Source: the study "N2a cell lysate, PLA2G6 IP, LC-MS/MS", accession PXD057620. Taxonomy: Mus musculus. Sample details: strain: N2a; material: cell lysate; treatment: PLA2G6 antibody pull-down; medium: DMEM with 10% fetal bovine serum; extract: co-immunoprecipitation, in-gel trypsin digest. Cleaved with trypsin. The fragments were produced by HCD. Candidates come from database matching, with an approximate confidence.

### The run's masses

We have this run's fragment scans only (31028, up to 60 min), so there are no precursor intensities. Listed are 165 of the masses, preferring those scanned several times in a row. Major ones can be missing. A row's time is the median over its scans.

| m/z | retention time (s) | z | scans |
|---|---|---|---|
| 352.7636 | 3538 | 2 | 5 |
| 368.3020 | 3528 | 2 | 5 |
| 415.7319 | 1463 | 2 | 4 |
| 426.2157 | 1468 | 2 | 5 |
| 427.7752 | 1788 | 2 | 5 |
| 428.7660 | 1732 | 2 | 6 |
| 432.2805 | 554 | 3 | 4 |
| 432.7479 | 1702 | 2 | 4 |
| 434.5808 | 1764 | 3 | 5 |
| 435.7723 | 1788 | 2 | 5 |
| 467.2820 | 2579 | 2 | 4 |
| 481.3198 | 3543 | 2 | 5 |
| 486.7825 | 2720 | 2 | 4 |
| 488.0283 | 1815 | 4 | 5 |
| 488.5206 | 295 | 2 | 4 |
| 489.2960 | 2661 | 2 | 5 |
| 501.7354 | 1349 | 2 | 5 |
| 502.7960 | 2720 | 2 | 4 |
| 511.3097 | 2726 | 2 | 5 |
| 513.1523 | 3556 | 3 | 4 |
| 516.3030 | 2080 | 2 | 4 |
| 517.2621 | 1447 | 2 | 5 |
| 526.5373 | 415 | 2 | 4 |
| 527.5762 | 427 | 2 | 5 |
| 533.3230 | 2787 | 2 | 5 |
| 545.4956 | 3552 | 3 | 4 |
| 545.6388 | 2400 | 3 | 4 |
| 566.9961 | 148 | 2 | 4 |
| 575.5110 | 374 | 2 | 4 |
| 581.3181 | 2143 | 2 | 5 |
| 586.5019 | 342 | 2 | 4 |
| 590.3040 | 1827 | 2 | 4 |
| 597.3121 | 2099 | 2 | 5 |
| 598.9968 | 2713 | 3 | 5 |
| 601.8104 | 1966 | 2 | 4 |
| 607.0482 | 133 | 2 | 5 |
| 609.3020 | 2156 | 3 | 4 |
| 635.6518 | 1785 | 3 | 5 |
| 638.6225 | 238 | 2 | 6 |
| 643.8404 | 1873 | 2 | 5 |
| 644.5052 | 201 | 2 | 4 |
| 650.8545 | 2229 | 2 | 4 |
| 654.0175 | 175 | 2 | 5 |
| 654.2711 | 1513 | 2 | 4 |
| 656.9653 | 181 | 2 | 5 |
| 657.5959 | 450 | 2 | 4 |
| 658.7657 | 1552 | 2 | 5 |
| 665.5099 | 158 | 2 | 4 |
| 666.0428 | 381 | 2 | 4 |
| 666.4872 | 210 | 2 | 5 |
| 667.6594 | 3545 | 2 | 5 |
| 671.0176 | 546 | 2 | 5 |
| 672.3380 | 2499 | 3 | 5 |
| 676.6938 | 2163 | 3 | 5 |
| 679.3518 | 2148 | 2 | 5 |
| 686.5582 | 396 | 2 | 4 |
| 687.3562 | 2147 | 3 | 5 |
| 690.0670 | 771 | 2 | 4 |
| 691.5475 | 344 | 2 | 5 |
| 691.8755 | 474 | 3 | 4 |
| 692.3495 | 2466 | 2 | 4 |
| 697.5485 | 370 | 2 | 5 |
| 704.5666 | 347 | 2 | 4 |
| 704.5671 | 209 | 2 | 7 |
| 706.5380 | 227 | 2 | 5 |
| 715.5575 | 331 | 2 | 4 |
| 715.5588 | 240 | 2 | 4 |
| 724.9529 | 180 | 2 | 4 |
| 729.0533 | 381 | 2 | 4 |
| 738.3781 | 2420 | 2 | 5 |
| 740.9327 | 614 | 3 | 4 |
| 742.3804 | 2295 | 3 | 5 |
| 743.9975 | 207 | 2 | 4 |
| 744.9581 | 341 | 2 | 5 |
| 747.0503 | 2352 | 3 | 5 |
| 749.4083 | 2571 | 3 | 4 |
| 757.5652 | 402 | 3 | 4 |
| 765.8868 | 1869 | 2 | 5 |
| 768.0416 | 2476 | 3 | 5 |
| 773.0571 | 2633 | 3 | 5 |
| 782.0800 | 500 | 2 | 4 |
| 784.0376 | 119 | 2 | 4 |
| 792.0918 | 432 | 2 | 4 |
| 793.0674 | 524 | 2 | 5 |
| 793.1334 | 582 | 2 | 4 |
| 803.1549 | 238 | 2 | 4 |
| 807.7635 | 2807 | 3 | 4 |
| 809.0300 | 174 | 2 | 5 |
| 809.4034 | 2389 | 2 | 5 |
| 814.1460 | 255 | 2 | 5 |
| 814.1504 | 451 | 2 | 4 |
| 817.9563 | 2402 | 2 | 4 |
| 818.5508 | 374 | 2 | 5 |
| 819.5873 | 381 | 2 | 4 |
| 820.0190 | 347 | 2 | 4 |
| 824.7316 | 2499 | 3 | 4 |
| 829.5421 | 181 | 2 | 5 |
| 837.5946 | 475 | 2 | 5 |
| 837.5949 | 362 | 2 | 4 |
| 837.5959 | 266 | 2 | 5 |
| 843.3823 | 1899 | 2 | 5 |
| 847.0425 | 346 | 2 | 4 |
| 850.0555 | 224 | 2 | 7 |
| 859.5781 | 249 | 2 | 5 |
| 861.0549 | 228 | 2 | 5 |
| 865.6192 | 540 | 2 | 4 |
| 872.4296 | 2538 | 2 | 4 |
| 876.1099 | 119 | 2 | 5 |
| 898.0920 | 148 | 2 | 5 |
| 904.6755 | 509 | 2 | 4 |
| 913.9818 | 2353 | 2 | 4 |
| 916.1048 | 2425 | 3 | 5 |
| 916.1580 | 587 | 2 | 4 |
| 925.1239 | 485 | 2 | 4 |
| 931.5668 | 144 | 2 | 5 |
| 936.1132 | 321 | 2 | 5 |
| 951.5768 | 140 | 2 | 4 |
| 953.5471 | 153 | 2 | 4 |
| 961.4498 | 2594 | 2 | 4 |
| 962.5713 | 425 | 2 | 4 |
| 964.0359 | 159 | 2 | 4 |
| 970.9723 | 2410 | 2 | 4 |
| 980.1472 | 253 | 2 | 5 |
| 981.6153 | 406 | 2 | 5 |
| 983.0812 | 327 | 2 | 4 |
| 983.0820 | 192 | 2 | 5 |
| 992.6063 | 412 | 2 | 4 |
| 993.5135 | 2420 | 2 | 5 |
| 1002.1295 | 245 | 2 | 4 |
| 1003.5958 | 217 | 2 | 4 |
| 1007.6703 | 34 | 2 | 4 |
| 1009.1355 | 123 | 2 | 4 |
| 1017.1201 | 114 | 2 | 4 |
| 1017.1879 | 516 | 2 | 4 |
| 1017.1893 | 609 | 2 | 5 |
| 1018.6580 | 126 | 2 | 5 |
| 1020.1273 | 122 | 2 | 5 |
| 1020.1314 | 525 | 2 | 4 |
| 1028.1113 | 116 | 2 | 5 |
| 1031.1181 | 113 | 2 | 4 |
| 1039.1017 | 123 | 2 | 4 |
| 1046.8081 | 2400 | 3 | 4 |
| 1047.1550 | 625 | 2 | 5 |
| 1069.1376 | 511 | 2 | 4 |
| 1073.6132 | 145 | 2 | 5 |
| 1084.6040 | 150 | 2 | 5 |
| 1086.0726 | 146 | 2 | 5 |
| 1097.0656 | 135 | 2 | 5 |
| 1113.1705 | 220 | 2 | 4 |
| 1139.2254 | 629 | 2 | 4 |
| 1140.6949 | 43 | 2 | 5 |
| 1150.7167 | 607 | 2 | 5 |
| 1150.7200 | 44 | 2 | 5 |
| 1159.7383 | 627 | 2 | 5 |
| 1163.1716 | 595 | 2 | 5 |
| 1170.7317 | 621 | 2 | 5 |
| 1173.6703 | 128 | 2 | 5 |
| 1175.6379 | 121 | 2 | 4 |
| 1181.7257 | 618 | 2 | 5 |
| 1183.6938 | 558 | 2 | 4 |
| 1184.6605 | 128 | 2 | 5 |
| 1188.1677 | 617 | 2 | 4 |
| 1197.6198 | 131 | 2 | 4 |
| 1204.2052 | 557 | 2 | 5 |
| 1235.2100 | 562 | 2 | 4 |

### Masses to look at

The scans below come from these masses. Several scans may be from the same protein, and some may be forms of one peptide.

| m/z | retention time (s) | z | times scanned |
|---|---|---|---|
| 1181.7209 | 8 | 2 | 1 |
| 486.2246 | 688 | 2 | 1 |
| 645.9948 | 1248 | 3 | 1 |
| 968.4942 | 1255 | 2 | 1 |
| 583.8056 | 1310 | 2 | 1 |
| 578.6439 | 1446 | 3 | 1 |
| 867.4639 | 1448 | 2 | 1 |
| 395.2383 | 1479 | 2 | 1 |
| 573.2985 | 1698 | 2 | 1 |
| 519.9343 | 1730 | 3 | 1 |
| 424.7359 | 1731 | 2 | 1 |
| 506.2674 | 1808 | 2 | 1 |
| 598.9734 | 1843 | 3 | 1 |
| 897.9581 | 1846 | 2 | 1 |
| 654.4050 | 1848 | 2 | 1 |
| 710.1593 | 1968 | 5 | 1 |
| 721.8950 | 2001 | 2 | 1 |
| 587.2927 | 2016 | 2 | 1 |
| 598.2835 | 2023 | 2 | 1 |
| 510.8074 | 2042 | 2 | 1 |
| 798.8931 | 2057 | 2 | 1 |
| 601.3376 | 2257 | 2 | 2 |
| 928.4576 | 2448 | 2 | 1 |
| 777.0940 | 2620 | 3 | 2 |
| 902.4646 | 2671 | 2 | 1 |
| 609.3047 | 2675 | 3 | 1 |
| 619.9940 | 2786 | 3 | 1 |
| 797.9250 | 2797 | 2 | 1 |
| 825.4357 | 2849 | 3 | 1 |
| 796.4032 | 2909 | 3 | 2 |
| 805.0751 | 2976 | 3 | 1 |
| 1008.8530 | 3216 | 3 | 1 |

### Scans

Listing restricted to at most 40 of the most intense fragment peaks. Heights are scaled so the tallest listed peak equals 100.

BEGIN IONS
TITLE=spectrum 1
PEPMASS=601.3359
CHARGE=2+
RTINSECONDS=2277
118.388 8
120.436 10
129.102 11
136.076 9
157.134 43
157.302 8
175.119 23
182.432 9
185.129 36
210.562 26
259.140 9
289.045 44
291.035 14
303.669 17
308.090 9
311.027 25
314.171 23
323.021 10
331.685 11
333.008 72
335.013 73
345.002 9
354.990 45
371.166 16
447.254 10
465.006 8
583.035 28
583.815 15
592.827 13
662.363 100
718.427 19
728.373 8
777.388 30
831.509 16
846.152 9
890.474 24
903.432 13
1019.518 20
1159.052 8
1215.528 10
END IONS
First choice: not identified
Several fragments fit a peptide of similar m/z: ALELDPNLYR, 2+, precursor 602.32. Ions: y1 175.119, b2 185.129, b3 314.171, y5 662.363, y6 777.388, y7 890.474, y8 1019.518

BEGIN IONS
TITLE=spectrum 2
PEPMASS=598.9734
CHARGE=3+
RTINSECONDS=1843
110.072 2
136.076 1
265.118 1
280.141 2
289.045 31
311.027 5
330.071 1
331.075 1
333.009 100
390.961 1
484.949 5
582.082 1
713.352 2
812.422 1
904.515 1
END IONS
First choice: AAHIFNESLVC(cam)HQIR
Probability: 0.60
Next best: other (0.40)
Assignments:
713.352 y5
812.422 y6
280.141 b3
110.072 imm. H

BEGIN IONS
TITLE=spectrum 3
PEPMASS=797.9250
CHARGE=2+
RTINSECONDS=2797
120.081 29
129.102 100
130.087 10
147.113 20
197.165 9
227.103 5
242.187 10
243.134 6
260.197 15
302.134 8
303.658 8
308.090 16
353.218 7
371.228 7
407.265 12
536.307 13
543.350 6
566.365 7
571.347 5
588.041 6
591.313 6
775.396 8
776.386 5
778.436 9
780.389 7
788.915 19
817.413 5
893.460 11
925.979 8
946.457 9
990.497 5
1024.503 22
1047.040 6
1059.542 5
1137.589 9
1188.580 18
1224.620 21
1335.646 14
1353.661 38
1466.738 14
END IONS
First choice: KIESLMDEIEFLK
Probability: 0.99
Assignments:
147.113 y1
260.197 y2
407.265 y3
536.307 y4
778.436 y6
893.460 y7
1024.503 y8
1137.589 y9
1224.620 y10
1353.661 y11
1466.738 y12
242.187 b2
371.228 b3
571.347 b5
817.413 b7
946.457 b8
1059.542 b9
1188.580 b10
1335.646 b11
129.102 y1-H2O
130.087 y1-NH3
353.218 b3-H2O
543.350 a5
788.915 precursor-H2O++
243.134 int(IE)
120.081 imm. F

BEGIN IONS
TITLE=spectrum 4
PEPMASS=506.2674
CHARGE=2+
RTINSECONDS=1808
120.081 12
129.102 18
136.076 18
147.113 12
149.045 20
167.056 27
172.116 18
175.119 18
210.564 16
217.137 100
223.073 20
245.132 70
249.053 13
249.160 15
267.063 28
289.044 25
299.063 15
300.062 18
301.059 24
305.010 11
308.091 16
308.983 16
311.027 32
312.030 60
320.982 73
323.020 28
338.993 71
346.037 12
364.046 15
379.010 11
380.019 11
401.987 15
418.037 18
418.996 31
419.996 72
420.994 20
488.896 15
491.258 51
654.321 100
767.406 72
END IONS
First choice: MIIEEAKR with a sodium ion in place of a proton (+21.982 Da); the site is not settled
Probability: 0.35
Next best: other (0.65)
Assignments:
175.119 y1
654.321 y5
767.406 y6
245.132 b2
217.137 a2

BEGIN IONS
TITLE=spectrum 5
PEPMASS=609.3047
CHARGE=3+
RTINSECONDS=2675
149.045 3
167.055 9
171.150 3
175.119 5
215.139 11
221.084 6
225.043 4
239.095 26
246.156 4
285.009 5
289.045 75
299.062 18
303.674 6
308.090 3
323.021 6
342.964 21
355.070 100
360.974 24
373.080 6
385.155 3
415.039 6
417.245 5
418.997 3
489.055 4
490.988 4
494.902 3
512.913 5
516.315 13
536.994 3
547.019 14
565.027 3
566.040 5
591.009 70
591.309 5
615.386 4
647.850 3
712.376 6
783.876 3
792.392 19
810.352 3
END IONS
First choice: EIC(cam)ELTSIDQVVLER plus a sodium ion in place of a proton (+21.982 Da), site not determined
Probability: 0.40
Next best: other (0.60)
Assignments:
175.119 y1
417.245 y3
516.315 y4
615.386 y5
591.309 y10++
647.850 y11++
712.376 y12++
792.392 y13++
783.876 y13-NH3++
385.155 b3-H2O
215.139 a2

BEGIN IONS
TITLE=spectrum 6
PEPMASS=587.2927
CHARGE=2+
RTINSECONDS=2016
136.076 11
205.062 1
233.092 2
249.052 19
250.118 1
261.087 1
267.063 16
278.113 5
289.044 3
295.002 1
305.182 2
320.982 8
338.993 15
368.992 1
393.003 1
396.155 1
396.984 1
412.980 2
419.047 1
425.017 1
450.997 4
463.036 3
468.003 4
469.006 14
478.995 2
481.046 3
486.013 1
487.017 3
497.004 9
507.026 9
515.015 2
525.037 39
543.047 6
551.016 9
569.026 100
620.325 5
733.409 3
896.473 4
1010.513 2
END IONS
First choice: YNYLSLDSAK
Probability: 0.90
Assignments:
305.182 y3
620.325 y6
733.409 y7
896.473 y8
1010.513 y9
278.113 b2
261.087 b2-NH3
250.118 a2
136.076 imm. Y

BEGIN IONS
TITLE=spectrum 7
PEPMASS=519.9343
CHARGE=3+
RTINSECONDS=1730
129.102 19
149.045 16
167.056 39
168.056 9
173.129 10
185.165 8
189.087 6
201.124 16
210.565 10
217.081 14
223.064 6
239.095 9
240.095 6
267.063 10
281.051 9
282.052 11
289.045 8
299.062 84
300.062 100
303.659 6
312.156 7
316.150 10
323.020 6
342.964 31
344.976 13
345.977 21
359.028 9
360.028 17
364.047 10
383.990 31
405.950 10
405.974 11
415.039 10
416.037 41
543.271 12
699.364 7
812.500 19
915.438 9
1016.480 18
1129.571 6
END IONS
First choice: LSEVITDTGVVC(cam)HK
Probability: 0.90
Assignments:
543.271 y4
699.364 y6
915.438 y8
1016.480 y9
1129.571 y10
201.124 b2
129.102 y1-H2O
312.156 b3-H2O
173.129 a2

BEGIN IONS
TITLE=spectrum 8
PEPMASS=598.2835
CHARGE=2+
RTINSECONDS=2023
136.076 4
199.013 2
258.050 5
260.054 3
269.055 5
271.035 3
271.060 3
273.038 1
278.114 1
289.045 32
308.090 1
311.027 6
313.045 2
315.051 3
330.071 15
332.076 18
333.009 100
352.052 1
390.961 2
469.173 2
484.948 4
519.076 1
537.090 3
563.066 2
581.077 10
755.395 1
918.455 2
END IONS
First choice: YNYLSLDSAK plus a sodium ion in place of a proton (+21.982 Da), site not determined
Probability: 0.40
Next best: other (0.60)
Assignments:
755.395 y7
918.455 y8
278.114 b2
136.076 imm. Y

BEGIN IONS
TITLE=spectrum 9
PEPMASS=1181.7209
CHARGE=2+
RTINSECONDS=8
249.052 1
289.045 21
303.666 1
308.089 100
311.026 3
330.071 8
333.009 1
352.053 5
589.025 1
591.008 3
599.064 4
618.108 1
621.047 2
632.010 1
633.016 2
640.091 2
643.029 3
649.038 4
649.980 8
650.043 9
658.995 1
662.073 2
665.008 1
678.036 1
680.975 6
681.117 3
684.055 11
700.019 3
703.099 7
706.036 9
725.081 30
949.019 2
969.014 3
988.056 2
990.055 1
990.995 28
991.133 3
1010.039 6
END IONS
First choice: none found

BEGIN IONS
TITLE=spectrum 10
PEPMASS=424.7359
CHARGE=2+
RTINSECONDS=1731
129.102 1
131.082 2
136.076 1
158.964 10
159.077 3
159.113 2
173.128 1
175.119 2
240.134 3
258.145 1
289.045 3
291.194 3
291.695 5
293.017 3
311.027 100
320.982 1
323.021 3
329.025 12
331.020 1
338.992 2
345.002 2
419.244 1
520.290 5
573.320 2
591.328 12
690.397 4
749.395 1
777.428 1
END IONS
First choice: ASVATLMR
Probability: 0.99
Assignments:
175.119 y1
419.244 y3
520.290 y4
591.328 y5
690.397 y6
777.428 y7
159.077 b2
258.145 b3
573.320 y5-H2O
240.134 b3-H2O
131.082 a2

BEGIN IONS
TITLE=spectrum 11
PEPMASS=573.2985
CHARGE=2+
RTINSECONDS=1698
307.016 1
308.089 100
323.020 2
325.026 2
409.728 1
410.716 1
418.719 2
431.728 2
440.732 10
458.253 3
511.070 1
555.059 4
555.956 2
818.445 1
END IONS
First choice: ETPPAALMTSK
Probability: 0.60
Next best: other (0.40)
Assignments:
818.445 y8
409.728 y8++
458.253 y9++

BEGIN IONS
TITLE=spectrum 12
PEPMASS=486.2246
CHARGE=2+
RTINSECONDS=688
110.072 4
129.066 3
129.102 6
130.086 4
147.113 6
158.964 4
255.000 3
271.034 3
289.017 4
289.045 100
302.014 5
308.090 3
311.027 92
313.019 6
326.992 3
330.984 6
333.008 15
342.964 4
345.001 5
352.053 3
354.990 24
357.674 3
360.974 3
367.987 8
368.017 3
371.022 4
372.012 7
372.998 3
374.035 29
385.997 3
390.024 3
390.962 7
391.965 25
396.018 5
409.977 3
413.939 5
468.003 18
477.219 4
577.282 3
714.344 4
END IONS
First choice: EQHSDLDK
Probability: 0.90
Assignments:
147.113 y1
577.282 y5
714.344 y6
357.674 y6++
129.102 y1-H2O
130.086 y1-NH3
477.219 precursor-H2O++
110.072 imm. H

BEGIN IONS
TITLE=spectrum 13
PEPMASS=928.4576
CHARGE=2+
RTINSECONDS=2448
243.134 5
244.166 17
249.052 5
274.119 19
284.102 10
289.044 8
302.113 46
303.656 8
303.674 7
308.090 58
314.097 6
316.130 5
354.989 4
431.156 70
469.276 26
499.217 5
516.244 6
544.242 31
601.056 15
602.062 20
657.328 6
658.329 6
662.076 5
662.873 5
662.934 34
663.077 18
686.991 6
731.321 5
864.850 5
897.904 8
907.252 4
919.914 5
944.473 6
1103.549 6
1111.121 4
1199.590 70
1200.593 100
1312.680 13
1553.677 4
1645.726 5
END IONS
First choice: DWELLPSASTSAEPQPK
Probability: 0.90
Assignments:
244.166 y2
469.276 y4
944.473 y9
1199.590 y12
1312.680 y13
302.113 b2
431.156 b3
544.242 b4
657.328 b5
284.102 b2-H2O
274.119 a2
516.244 a4
243.134 int(EL)
316.130 int(WE)
1200.593 y12 isotope

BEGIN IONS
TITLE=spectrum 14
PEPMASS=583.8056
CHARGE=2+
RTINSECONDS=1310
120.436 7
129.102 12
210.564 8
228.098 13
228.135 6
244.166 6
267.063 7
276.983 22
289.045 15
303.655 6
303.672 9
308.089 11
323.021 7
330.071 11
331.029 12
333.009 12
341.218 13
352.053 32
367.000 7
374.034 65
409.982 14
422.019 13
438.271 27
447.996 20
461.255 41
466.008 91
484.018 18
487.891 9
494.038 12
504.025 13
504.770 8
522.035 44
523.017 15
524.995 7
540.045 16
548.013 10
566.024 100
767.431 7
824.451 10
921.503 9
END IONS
First choice: GTSPGSELPPPK
Probability: 0.99
Assignments:
244.166 y2
341.218 y3
438.271 y4
767.431 y7
824.451 y8
921.503 y9
461.255 y9++
504.770 y10++
129.102 y1-H2O
228.098 b3-H2O

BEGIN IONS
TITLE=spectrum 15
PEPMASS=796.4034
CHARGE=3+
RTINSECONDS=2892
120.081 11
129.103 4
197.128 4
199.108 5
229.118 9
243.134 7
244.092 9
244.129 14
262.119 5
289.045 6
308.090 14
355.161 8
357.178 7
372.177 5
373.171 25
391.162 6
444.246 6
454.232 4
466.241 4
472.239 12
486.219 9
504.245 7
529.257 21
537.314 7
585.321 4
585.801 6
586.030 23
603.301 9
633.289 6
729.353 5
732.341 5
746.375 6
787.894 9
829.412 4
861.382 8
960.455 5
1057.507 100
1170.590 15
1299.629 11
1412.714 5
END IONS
First choice: SGVEVLFNELEIPVEEHSFGR
Probability: 0.99
Assignments:
466.241 y4
603.301 y5
732.341 y6
861.382 y7
960.455 y8
1057.507 y9
529.257 y9++
1170.590 y10
585.801 y10++
1299.629 y11
1412.714 y12
244.129 b3
373.171 b4
472.239 b5
585.321 b6
355.161 b4-H2O
454.232 b5-H2O
829.412 b8-NH3
444.246 a5
197.128 int(PV)
229.118 int(VE)
243.134 int(EL)
244.092 int(NE)
262.119 int(FN)
357.178 int(NEL)
372.177 int(ELE)
391.162 int(FNE)
486.219 int(NELE)
504.245 int(LFNE)
120.081 imm. F

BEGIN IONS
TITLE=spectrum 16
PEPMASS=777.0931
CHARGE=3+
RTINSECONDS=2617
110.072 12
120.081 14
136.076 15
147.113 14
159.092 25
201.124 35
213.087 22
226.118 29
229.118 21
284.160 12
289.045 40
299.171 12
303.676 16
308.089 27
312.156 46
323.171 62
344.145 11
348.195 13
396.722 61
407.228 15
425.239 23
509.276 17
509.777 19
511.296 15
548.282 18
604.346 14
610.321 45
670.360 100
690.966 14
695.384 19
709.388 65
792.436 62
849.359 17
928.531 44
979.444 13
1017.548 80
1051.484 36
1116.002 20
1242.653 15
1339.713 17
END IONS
First choice: (+26)-EGVLGQVPLAPPQPGAPPSPAPAR
Probability: 0.40
Next best: other (0.60)
Assignments:
511.296 y5
695.384 y7
348.195 y7++
792.436 y8
396.722 y8++
1017.548 y11
509.276 y11++
1242.653 y13
1339.713 y14
670.360 y14++
213.087 b2
312.156 b3
425.239 b4
610.321 b6
709.388 b7
407.228 b4-H2O
284.160 a3
226.118 int(PQ)
299.171 int(LGQ)
323.171 int(PPQ)
548.282 int(PPQPGA)
604.346 int(PLAPPQ)
509.777 y11++ isotope

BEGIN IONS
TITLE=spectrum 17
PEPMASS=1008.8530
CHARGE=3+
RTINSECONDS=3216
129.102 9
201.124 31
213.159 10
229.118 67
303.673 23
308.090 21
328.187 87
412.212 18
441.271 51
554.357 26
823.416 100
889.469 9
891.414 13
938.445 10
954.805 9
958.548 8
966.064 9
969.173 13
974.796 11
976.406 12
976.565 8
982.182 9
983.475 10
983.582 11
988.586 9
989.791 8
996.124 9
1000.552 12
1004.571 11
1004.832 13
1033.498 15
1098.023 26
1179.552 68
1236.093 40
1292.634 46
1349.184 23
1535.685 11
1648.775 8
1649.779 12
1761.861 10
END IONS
First choice: DLVILLYETALLSSGFSLEDPQTHANR with a sodium ion in place of a proton (+21.982 Da) (unlocalised)
Probability: 0.40
Next best: other (0.60)
Assignments:
823.416 y7
412.212 y7++
938.445 y8
1033.498 y19++
1098.023 y20++
1179.552 y21++
1236.093 y22++
1292.634 y23++
1349.184 y24++
229.118 b2
328.187 b3
441.271 b4
554.357 b5
201.124 a2
213.159 int(LV)

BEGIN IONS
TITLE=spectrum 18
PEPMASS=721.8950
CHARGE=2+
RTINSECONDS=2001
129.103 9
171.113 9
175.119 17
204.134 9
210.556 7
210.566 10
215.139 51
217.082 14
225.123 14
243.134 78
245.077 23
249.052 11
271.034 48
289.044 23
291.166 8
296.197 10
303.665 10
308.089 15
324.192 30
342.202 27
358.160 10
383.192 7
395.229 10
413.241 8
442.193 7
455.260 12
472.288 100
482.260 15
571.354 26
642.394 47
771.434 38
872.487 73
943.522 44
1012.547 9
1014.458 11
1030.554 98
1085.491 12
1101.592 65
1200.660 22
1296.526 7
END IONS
First choice: ELVASATEAVPISR
Probability: 0.99
Assignments:
175.119 y1
472.288 y4
571.354 y5
642.394 y6
771.434 y7
872.487 y8
943.522 y9
1030.554 y10
1101.592 y11
1200.660 y12
243.134 b2
342.202 b3
413.241 b4
455.260 y4-NH3
1012.547 y10-H2O
225.123 b2-H2O
324.192 b3-H2O
395.229 b4-H2O
482.260 b5-H2O
215.139 a2
171.113 int(VA)

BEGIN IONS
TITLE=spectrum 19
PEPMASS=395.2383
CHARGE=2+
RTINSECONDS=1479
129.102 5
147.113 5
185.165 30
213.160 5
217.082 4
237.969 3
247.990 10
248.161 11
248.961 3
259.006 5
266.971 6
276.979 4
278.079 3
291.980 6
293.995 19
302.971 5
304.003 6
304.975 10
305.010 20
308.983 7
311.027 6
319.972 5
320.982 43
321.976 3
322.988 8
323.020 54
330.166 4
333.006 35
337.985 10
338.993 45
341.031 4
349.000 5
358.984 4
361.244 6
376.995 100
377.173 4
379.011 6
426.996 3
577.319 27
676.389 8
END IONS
First choice: LVTDLTK
Probability: 0.85
Next best: other (0.15)
Assignments:
147.113 y1
248.161 y2
361.244 y3
577.319 y5
676.389 y6
213.160 b2
129.102 y1-H2O
185.165 a2

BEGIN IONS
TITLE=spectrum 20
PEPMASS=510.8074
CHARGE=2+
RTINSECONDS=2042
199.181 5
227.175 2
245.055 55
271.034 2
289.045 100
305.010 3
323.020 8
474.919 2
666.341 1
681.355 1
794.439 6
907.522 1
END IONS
First choice: IIIAEVVNK with a sodium ion in place of a proton (+21.982 Da); the site is not settled
Probability: 0.40
Next best: other (0.60)
Assignments:
681.355 y6
794.439 y7
907.522 y8
227.175 b2
199.181 a2

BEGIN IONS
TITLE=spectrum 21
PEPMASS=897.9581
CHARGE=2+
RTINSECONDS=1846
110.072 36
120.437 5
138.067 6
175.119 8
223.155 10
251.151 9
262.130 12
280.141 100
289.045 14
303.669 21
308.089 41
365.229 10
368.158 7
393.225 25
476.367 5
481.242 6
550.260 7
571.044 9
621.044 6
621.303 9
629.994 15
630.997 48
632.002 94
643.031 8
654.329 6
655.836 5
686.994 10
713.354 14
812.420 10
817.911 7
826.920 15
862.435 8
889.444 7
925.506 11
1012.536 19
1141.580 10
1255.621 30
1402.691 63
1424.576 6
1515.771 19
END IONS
First choice: AAHIFNESLVC(cam)HQIR
Probability: 0.99
Assignments:
175.119 y1
713.354 y5
812.420 y6
925.506 y7
1012.536 y8
1141.580 y9
1255.621 y10
1402.691 y11
1515.771 y12
826.920 y13++
862.435 y14++
280.141 b3
393.225 b4
817.911 y13-H2O++
262.130 b3-H2O
365.229 a4
889.444 precursor-NH3++
223.155 int(HI-CO)
251.151 int(HI)
110.072 imm. H

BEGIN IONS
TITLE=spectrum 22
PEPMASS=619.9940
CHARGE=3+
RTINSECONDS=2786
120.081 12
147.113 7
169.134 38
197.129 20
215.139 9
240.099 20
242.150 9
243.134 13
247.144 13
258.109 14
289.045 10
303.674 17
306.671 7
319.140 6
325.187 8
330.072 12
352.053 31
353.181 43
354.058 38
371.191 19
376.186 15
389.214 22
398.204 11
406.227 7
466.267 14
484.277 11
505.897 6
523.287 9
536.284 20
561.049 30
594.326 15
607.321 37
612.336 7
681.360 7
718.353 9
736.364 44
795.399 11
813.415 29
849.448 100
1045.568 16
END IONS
First choice: EQLLQSNPVLEAFGNAK
Probability: 0.99
Assignments:
147.113 y1
389.214 y4
536.284 y5
607.321 y6
736.364 y7
849.448 y8
1045.568 y10
523.287 y10++
258.109 b2
371.191 b3
484.277 b4
612.336 b5
813.415 b7
718.353 y7-H2O
240.099 b2-H2O
353.181 b3-H2O
466.267 b4-H2O
594.326 b5-H2O
681.360 b6-H2O
795.399 b7-H2O
169.134 int(PV-CO)
197.129 int(PV)
215.139 int(LE-CO)
242.150 int(QL)
243.134 int(LE)
319.140 int(FGN)
398.204 int(SNPV)
120.081 imm. F

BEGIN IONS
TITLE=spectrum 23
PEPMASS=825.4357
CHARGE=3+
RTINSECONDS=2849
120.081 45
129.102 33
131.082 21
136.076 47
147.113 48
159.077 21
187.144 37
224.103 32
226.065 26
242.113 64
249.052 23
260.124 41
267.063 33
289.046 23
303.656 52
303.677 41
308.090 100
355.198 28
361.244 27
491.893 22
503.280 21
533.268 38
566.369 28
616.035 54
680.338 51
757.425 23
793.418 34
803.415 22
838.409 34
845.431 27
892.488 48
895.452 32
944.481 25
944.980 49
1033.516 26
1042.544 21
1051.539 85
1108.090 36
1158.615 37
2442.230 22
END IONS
First choice: GTTITLVLKEEASDYLELDTIK and a sodium ion in place of a proton (+21.982 Da), position not fixed by the fragments
Probability: 0.40
Next best: other (0.60)
Assignments:
147.113 y1
361.244 y3
838.409 y14++
944.481 y16++
1051.539 y18++
1108.090 y19++
1158.615 y20++
159.077 b2
260.124 b3
129.102 y1-H2O
1042.544 y18-H2O++
242.113 b3-H2O
355.198 b4-H2O
131.082 a2
136.076 imm. Y
944.980 y16++ isotope

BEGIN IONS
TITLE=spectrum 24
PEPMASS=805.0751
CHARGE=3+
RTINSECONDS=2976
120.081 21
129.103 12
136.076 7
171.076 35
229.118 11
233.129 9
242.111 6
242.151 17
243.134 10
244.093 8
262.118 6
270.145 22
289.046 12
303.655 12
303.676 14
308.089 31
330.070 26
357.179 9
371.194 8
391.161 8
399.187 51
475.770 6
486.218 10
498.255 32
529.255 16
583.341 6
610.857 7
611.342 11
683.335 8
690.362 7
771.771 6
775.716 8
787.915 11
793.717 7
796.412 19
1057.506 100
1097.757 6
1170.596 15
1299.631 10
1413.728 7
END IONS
First choice: (+26)-SGVEVLFNELEIPVEEHSFGR
Probability: 0.40
Next best: other (0.60)
Assignments:
1057.506 y9
529.255 y9++
1170.596 y10
1299.631 y11
171.076 b2
270.145 b3
399.187 b4
498.255 b5
611.342 b6
242.151 a3
371.194 a4
583.341 a6
229.118 int(VE)
243.134 int(EL)
244.093 int(NE)
262.118 int(FN)
357.179 int(NEL)
391.161 int(FNE)
486.218 int(NELE)
120.081 imm. F

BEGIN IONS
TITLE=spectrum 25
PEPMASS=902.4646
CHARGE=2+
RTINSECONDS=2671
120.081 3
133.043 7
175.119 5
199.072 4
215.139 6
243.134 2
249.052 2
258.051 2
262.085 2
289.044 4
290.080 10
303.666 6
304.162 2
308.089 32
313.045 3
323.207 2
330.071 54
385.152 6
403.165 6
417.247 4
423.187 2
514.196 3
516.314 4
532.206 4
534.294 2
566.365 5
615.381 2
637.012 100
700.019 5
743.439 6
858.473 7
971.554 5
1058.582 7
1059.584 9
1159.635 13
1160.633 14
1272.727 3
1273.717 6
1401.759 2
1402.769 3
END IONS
First choice: EIC(cam)ELTSIDQVVLER
Probability: 0.99
Assignments:
175.119 y1
304.162 y2
417.247 y3
516.314 y4
615.381 y5
743.439 y6
858.473 y7
971.554 y8
1058.582 y9
1159.635 y10
1272.727 y11
1401.759 y12
243.134 b2
403.165 b3
532.206 b4
385.152 b3-H2O
514.196 b4-H2O
215.139 a2
133.043 imm. C(cam)
1059.584 y9 isotope
1160.633 y10 isotope

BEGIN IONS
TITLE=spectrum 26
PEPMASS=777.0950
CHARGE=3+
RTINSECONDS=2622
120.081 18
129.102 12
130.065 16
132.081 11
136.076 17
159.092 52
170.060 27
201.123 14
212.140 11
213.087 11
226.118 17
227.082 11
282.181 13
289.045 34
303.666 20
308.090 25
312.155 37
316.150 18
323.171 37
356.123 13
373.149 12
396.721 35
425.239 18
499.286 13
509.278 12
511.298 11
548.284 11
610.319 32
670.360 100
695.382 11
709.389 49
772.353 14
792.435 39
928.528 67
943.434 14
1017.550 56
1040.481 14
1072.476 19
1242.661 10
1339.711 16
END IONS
First choice: (+26)-EGVLGQVPLAPPQPGAPPSPAPAR
Probability: 0.40
Next best: other (0.60)
Assignments:
511.298 y5
695.382 y7
792.435 y8
396.721 y8++
1017.550 y11
509.278 y11++
1242.661 y13
1339.711 y14
670.360 y14++
213.087 b2
312.155 b3
425.239 b4
610.319 b6
709.389 b7
226.118 int(PQ)
282.181 int(PLA)
323.171 int(PPQ)
548.284 int(PPQPGA)

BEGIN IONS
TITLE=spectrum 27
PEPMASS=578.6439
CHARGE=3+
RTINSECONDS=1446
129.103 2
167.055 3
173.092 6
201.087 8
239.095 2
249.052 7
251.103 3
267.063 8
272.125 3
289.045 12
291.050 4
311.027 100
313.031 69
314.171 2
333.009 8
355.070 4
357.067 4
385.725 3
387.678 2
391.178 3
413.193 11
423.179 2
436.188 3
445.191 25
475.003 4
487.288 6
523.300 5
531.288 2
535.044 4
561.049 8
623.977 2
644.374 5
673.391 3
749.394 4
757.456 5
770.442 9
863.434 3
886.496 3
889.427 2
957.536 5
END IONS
First choice: RPPTAPENTPSVPSGVK
Probability: 0.90
Assignments:
487.288 y5
673.391 y7
770.442 y8
385.725 y8++
523.300 b5
749.394 b7
863.434 b8
129.103 y1-H2O
Likely interfering peptide: AEAELLQQQK, 2+, precursor 579.31. Ions: b2 201.087, b3 272.125, y4 531.288, y5 644.374, y6 757.456, y7 886.496, y8 957.536

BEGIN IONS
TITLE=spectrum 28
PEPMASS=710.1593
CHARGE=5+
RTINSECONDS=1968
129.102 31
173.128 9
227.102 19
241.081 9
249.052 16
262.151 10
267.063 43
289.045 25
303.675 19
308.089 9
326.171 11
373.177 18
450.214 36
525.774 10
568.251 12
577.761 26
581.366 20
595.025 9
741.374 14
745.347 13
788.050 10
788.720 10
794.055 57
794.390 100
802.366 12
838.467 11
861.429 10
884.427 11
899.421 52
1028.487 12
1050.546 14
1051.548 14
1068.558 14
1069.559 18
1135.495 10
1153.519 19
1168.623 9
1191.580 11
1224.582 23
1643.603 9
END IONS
First choice: KPELLQEETVPASHSSGFLGSKPEVPGPQEESR
Probability: 0.90
Assignments:
262.151 y2
745.347 y6
373.177 y6++
802.366 y7
899.421 y8
450.214 y8++
1224.582 y11
794.055 y23+++
581.366 b5
838.467 b7
1068.558 b9
1050.546 b9-H2O
525.774 b9-H2O++
326.171 int(PEV)
794.390 y23+++ isotope
1051.548 b9-H2O isotope
1069.559 b9 isotope

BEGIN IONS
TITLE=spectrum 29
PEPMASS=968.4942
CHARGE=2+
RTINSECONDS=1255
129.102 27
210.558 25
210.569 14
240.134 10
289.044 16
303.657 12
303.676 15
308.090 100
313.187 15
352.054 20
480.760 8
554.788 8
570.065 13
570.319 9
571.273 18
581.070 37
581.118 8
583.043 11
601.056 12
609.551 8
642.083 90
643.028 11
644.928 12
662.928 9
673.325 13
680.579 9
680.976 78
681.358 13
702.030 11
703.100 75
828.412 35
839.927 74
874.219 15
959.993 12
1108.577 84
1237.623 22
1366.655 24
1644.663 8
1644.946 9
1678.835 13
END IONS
First choice: KEPSKEEPPQLSGPEAGR
Probability: 0.90
Assignments:
673.325 y7
1108.577 y11
554.788 y11++
1237.623 y12
1366.655 y13
1678.835 y16
839.927 y16++
570.319 b5
828.412 b7
240.134 b2-H2O
681.358 b6-H2O
959.993 precursor-NH3++
313.187 int(PSK)
571.273 int(PSKEE)

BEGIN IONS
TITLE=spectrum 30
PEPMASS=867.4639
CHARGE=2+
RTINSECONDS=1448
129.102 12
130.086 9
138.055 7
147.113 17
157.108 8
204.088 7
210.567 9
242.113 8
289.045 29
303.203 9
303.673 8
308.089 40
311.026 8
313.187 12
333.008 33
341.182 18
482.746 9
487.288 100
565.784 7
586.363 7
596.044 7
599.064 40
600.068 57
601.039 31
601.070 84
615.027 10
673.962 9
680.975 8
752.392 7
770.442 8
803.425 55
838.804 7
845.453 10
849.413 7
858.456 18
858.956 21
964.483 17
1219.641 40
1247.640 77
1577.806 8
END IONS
First choice: RPPTAPENTPSVPSGVK
Probability: 0.90
Assignments:
147.113 y1
303.203 y3
487.288 y5
770.442 y8
1577.806 y16
964.483 b9
482.746 b9++
1247.640 b12
129.102 y1-H2O
130.086 y1-NH3
565.784 b11-H2O++
1219.641 a12
858.456 precursor-H2O++
858.956 precursor-NH3++
242.113 int(PSG)
341.182 int(VPSG)

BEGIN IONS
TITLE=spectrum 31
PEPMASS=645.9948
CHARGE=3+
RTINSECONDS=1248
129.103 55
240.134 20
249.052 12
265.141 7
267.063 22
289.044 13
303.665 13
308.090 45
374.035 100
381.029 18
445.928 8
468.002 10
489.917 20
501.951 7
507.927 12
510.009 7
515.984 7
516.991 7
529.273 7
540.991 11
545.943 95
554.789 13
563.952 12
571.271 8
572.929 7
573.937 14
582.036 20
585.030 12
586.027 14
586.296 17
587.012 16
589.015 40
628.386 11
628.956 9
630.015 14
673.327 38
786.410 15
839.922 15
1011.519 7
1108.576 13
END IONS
Same neutral mass as scan 29, at another charge and at about the same time. Recurring here: scan 29's y7, y11, y11++ and y16++.
First choice: KEPSKEEPPQLSGPEAGR
Probability: 0.90
Assignments:
529.273 y5
265.141 y5++
586.296 y6
673.327 y7
786.410 y8
1011.519 y10
1108.576 y11
554.789 y11++
839.922 y16++
240.134 b2-H2O

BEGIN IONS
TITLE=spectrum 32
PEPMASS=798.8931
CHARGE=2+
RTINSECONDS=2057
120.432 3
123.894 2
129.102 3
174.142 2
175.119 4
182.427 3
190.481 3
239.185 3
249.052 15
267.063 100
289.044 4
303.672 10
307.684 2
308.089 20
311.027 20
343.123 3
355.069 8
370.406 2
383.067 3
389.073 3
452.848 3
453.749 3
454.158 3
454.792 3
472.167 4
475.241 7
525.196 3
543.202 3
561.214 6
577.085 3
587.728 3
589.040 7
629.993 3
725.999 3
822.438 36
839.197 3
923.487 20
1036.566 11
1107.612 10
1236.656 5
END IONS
First choice: DSGTEALTPHIWNR
Probability: 0.99
Assignments:
175.119 y1
475.241 y3
822.438 y6
923.487 y7
1036.566 y8
1107.612 y9
1236.656 y10
561.214 b6
343.123 b4-H2O
472.167 b5-H2O
543.202 b6-H2O

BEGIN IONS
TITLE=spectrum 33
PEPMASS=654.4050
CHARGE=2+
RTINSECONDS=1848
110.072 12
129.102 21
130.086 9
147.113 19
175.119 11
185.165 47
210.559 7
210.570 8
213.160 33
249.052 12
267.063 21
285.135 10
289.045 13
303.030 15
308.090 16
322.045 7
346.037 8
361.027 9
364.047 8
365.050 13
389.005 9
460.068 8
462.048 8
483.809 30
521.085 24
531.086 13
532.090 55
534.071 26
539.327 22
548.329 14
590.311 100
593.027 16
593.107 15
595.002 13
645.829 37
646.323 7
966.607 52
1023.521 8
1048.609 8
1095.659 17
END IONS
First choice: LVEPVGRPSILK
Probability: 0.90
Assignments:
147.113 y1
966.607 y9
483.809 y9++
1095.659 y10
548.329 y10++
213.160 b2
1048.609 b10
129.102 y1-H2O
130.086 y1-NH3
539.327 y10-H2O++
185.165 a2

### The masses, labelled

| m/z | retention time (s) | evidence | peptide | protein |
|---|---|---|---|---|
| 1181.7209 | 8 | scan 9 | unlabelled | - |
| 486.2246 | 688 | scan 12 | EQHSDLDK | Prph |
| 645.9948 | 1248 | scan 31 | KEPSKEEPPQLSGPEAGR | Prrc2a |
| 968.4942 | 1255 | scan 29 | KEPSKEEPPQLSGPEAGR | Prrc2a |
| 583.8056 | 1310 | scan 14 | GTSPGSELPPPK | Prrc2a |
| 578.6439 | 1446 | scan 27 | RPPTAPENTPSVPSGVK | Prrc2a |
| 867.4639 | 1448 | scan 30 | RPPTAPENTPSVPSGVK | Prrc2a |
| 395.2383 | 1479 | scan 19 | LVTDLTK | ALB of Bos taurus, a contaminant |
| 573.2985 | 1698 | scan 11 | ETPPAALMTSK (uncertain) | Prrc2a, if the peptide is right |
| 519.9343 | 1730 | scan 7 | LSEVITDTGVVC(cam)HK | Rasa3 |
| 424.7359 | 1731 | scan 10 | ASVATLMR | Myo1b |
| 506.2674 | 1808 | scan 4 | MIIEEAKR with a sodium ion in place of a proton (+21.982 Da) (unlocalised) (only a guess) | Cct5, if the peptide is right |
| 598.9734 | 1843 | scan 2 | AAHIFNESLVC(cam)HQIR (uncertain) | Myo1b, if the peptide is right |
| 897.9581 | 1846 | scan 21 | AAHIFNESLVC(cam)HQIR | Myo1b |
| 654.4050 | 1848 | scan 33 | LVEPVGRPSILK | Prrc2a |
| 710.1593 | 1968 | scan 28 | KPELLQEETVPASHSSGFLGSKPEVPGPQEESR | Prrc2a |
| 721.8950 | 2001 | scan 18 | ELVASATEAVPISR | Prrc2a |
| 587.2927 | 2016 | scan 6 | YNYLSLDSAK | Myo1b |
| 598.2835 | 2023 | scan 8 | YNYLSLDSAK, carrying a sodium ion in place of a proton (+21.982 Da) at an undetermined site (only a guess) | Myo1b, if the peptide is right |
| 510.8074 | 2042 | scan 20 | IIIAEVVNK and a sodium ion in place of a proton (+21.982 Da), position not fixed by the fragments (only a guess) | Myo1b, if the peptide is right |
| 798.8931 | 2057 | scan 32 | DSGTEALTPHIWNR | Prrc2a |
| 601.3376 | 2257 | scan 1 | unlabelled | - |
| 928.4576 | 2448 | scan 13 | DWELLPSASTSAEPQPK | Prrc2a |
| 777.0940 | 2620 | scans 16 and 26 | (+26)-EGVLGQVPLAPPQPGAPPSPAPAR (only a guess) | Prrc2a, if the peptide is right |
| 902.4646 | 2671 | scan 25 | EIC(cam)ELTSIDQVVLER | Myo1b |
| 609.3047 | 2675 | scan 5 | EIC(cam)ELTSIDQVVLER and a sodium ion in place of a proton (+21.982 Da), position not fixed by the fragments (only a guess) | Myo1b, if the peptide is right |
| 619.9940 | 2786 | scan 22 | EQLLQSNPVLEAFGNAK | Myo1b (or a close relative) |
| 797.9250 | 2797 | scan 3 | KIESLMDEIEFLK | Prph |
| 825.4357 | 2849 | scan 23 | GTTITLVLKEEASDYLELDTIK with a sodium ion in place of a proton (+21.982 Da); the site is not settled (only a guess) | Hsp90b1, if the peptide is right |
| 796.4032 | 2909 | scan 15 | SGVEVLFNELEIPVEEHSFGR | Myo1b |
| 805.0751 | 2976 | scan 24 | (+26)-SGVEVLFNELEIPVEEHSFGR (only a guess) | Myo1b, if the peptide is right |
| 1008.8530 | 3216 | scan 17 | DLVILLYETALLSSGFSLEDPQTHANR with a sodium ion in place of a proton (+21.982 Da); the site is not settled (only a guess) | Hsp90aa1, if the peptide is right |

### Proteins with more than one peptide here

- Scans 3 and 12: 2 peptides of Peripherin (Prph, P15331). These scans cover residues 221-233 and 462-469 of its 475 residues.
- Scans 6, 10, 15, 21, 22 and 25: 6 peptides of Unconventional myosin-Ib (Myo1b, P46735). These scans cover residues 140-156, 232-241, 308-322, 576-583, 603-617 and 662-682 of its 1107 residues. 1 of the peptides could also come from a close relative. Scans 2, 5, 8, 20 and 24 may belong here too.
- Scans 13, 14, 18, 27, 28, 29, 30, 31, 32 and 33: 8 peptides of Protein PRRC2A (Prrc2a, Q7TSC1). These scans cover residues 124-140, 297-308, 376-387, 886-903, 1563-1609 and 1783-1813 of its 2158 residues. Scans 11, 16 and 26 may belong here too.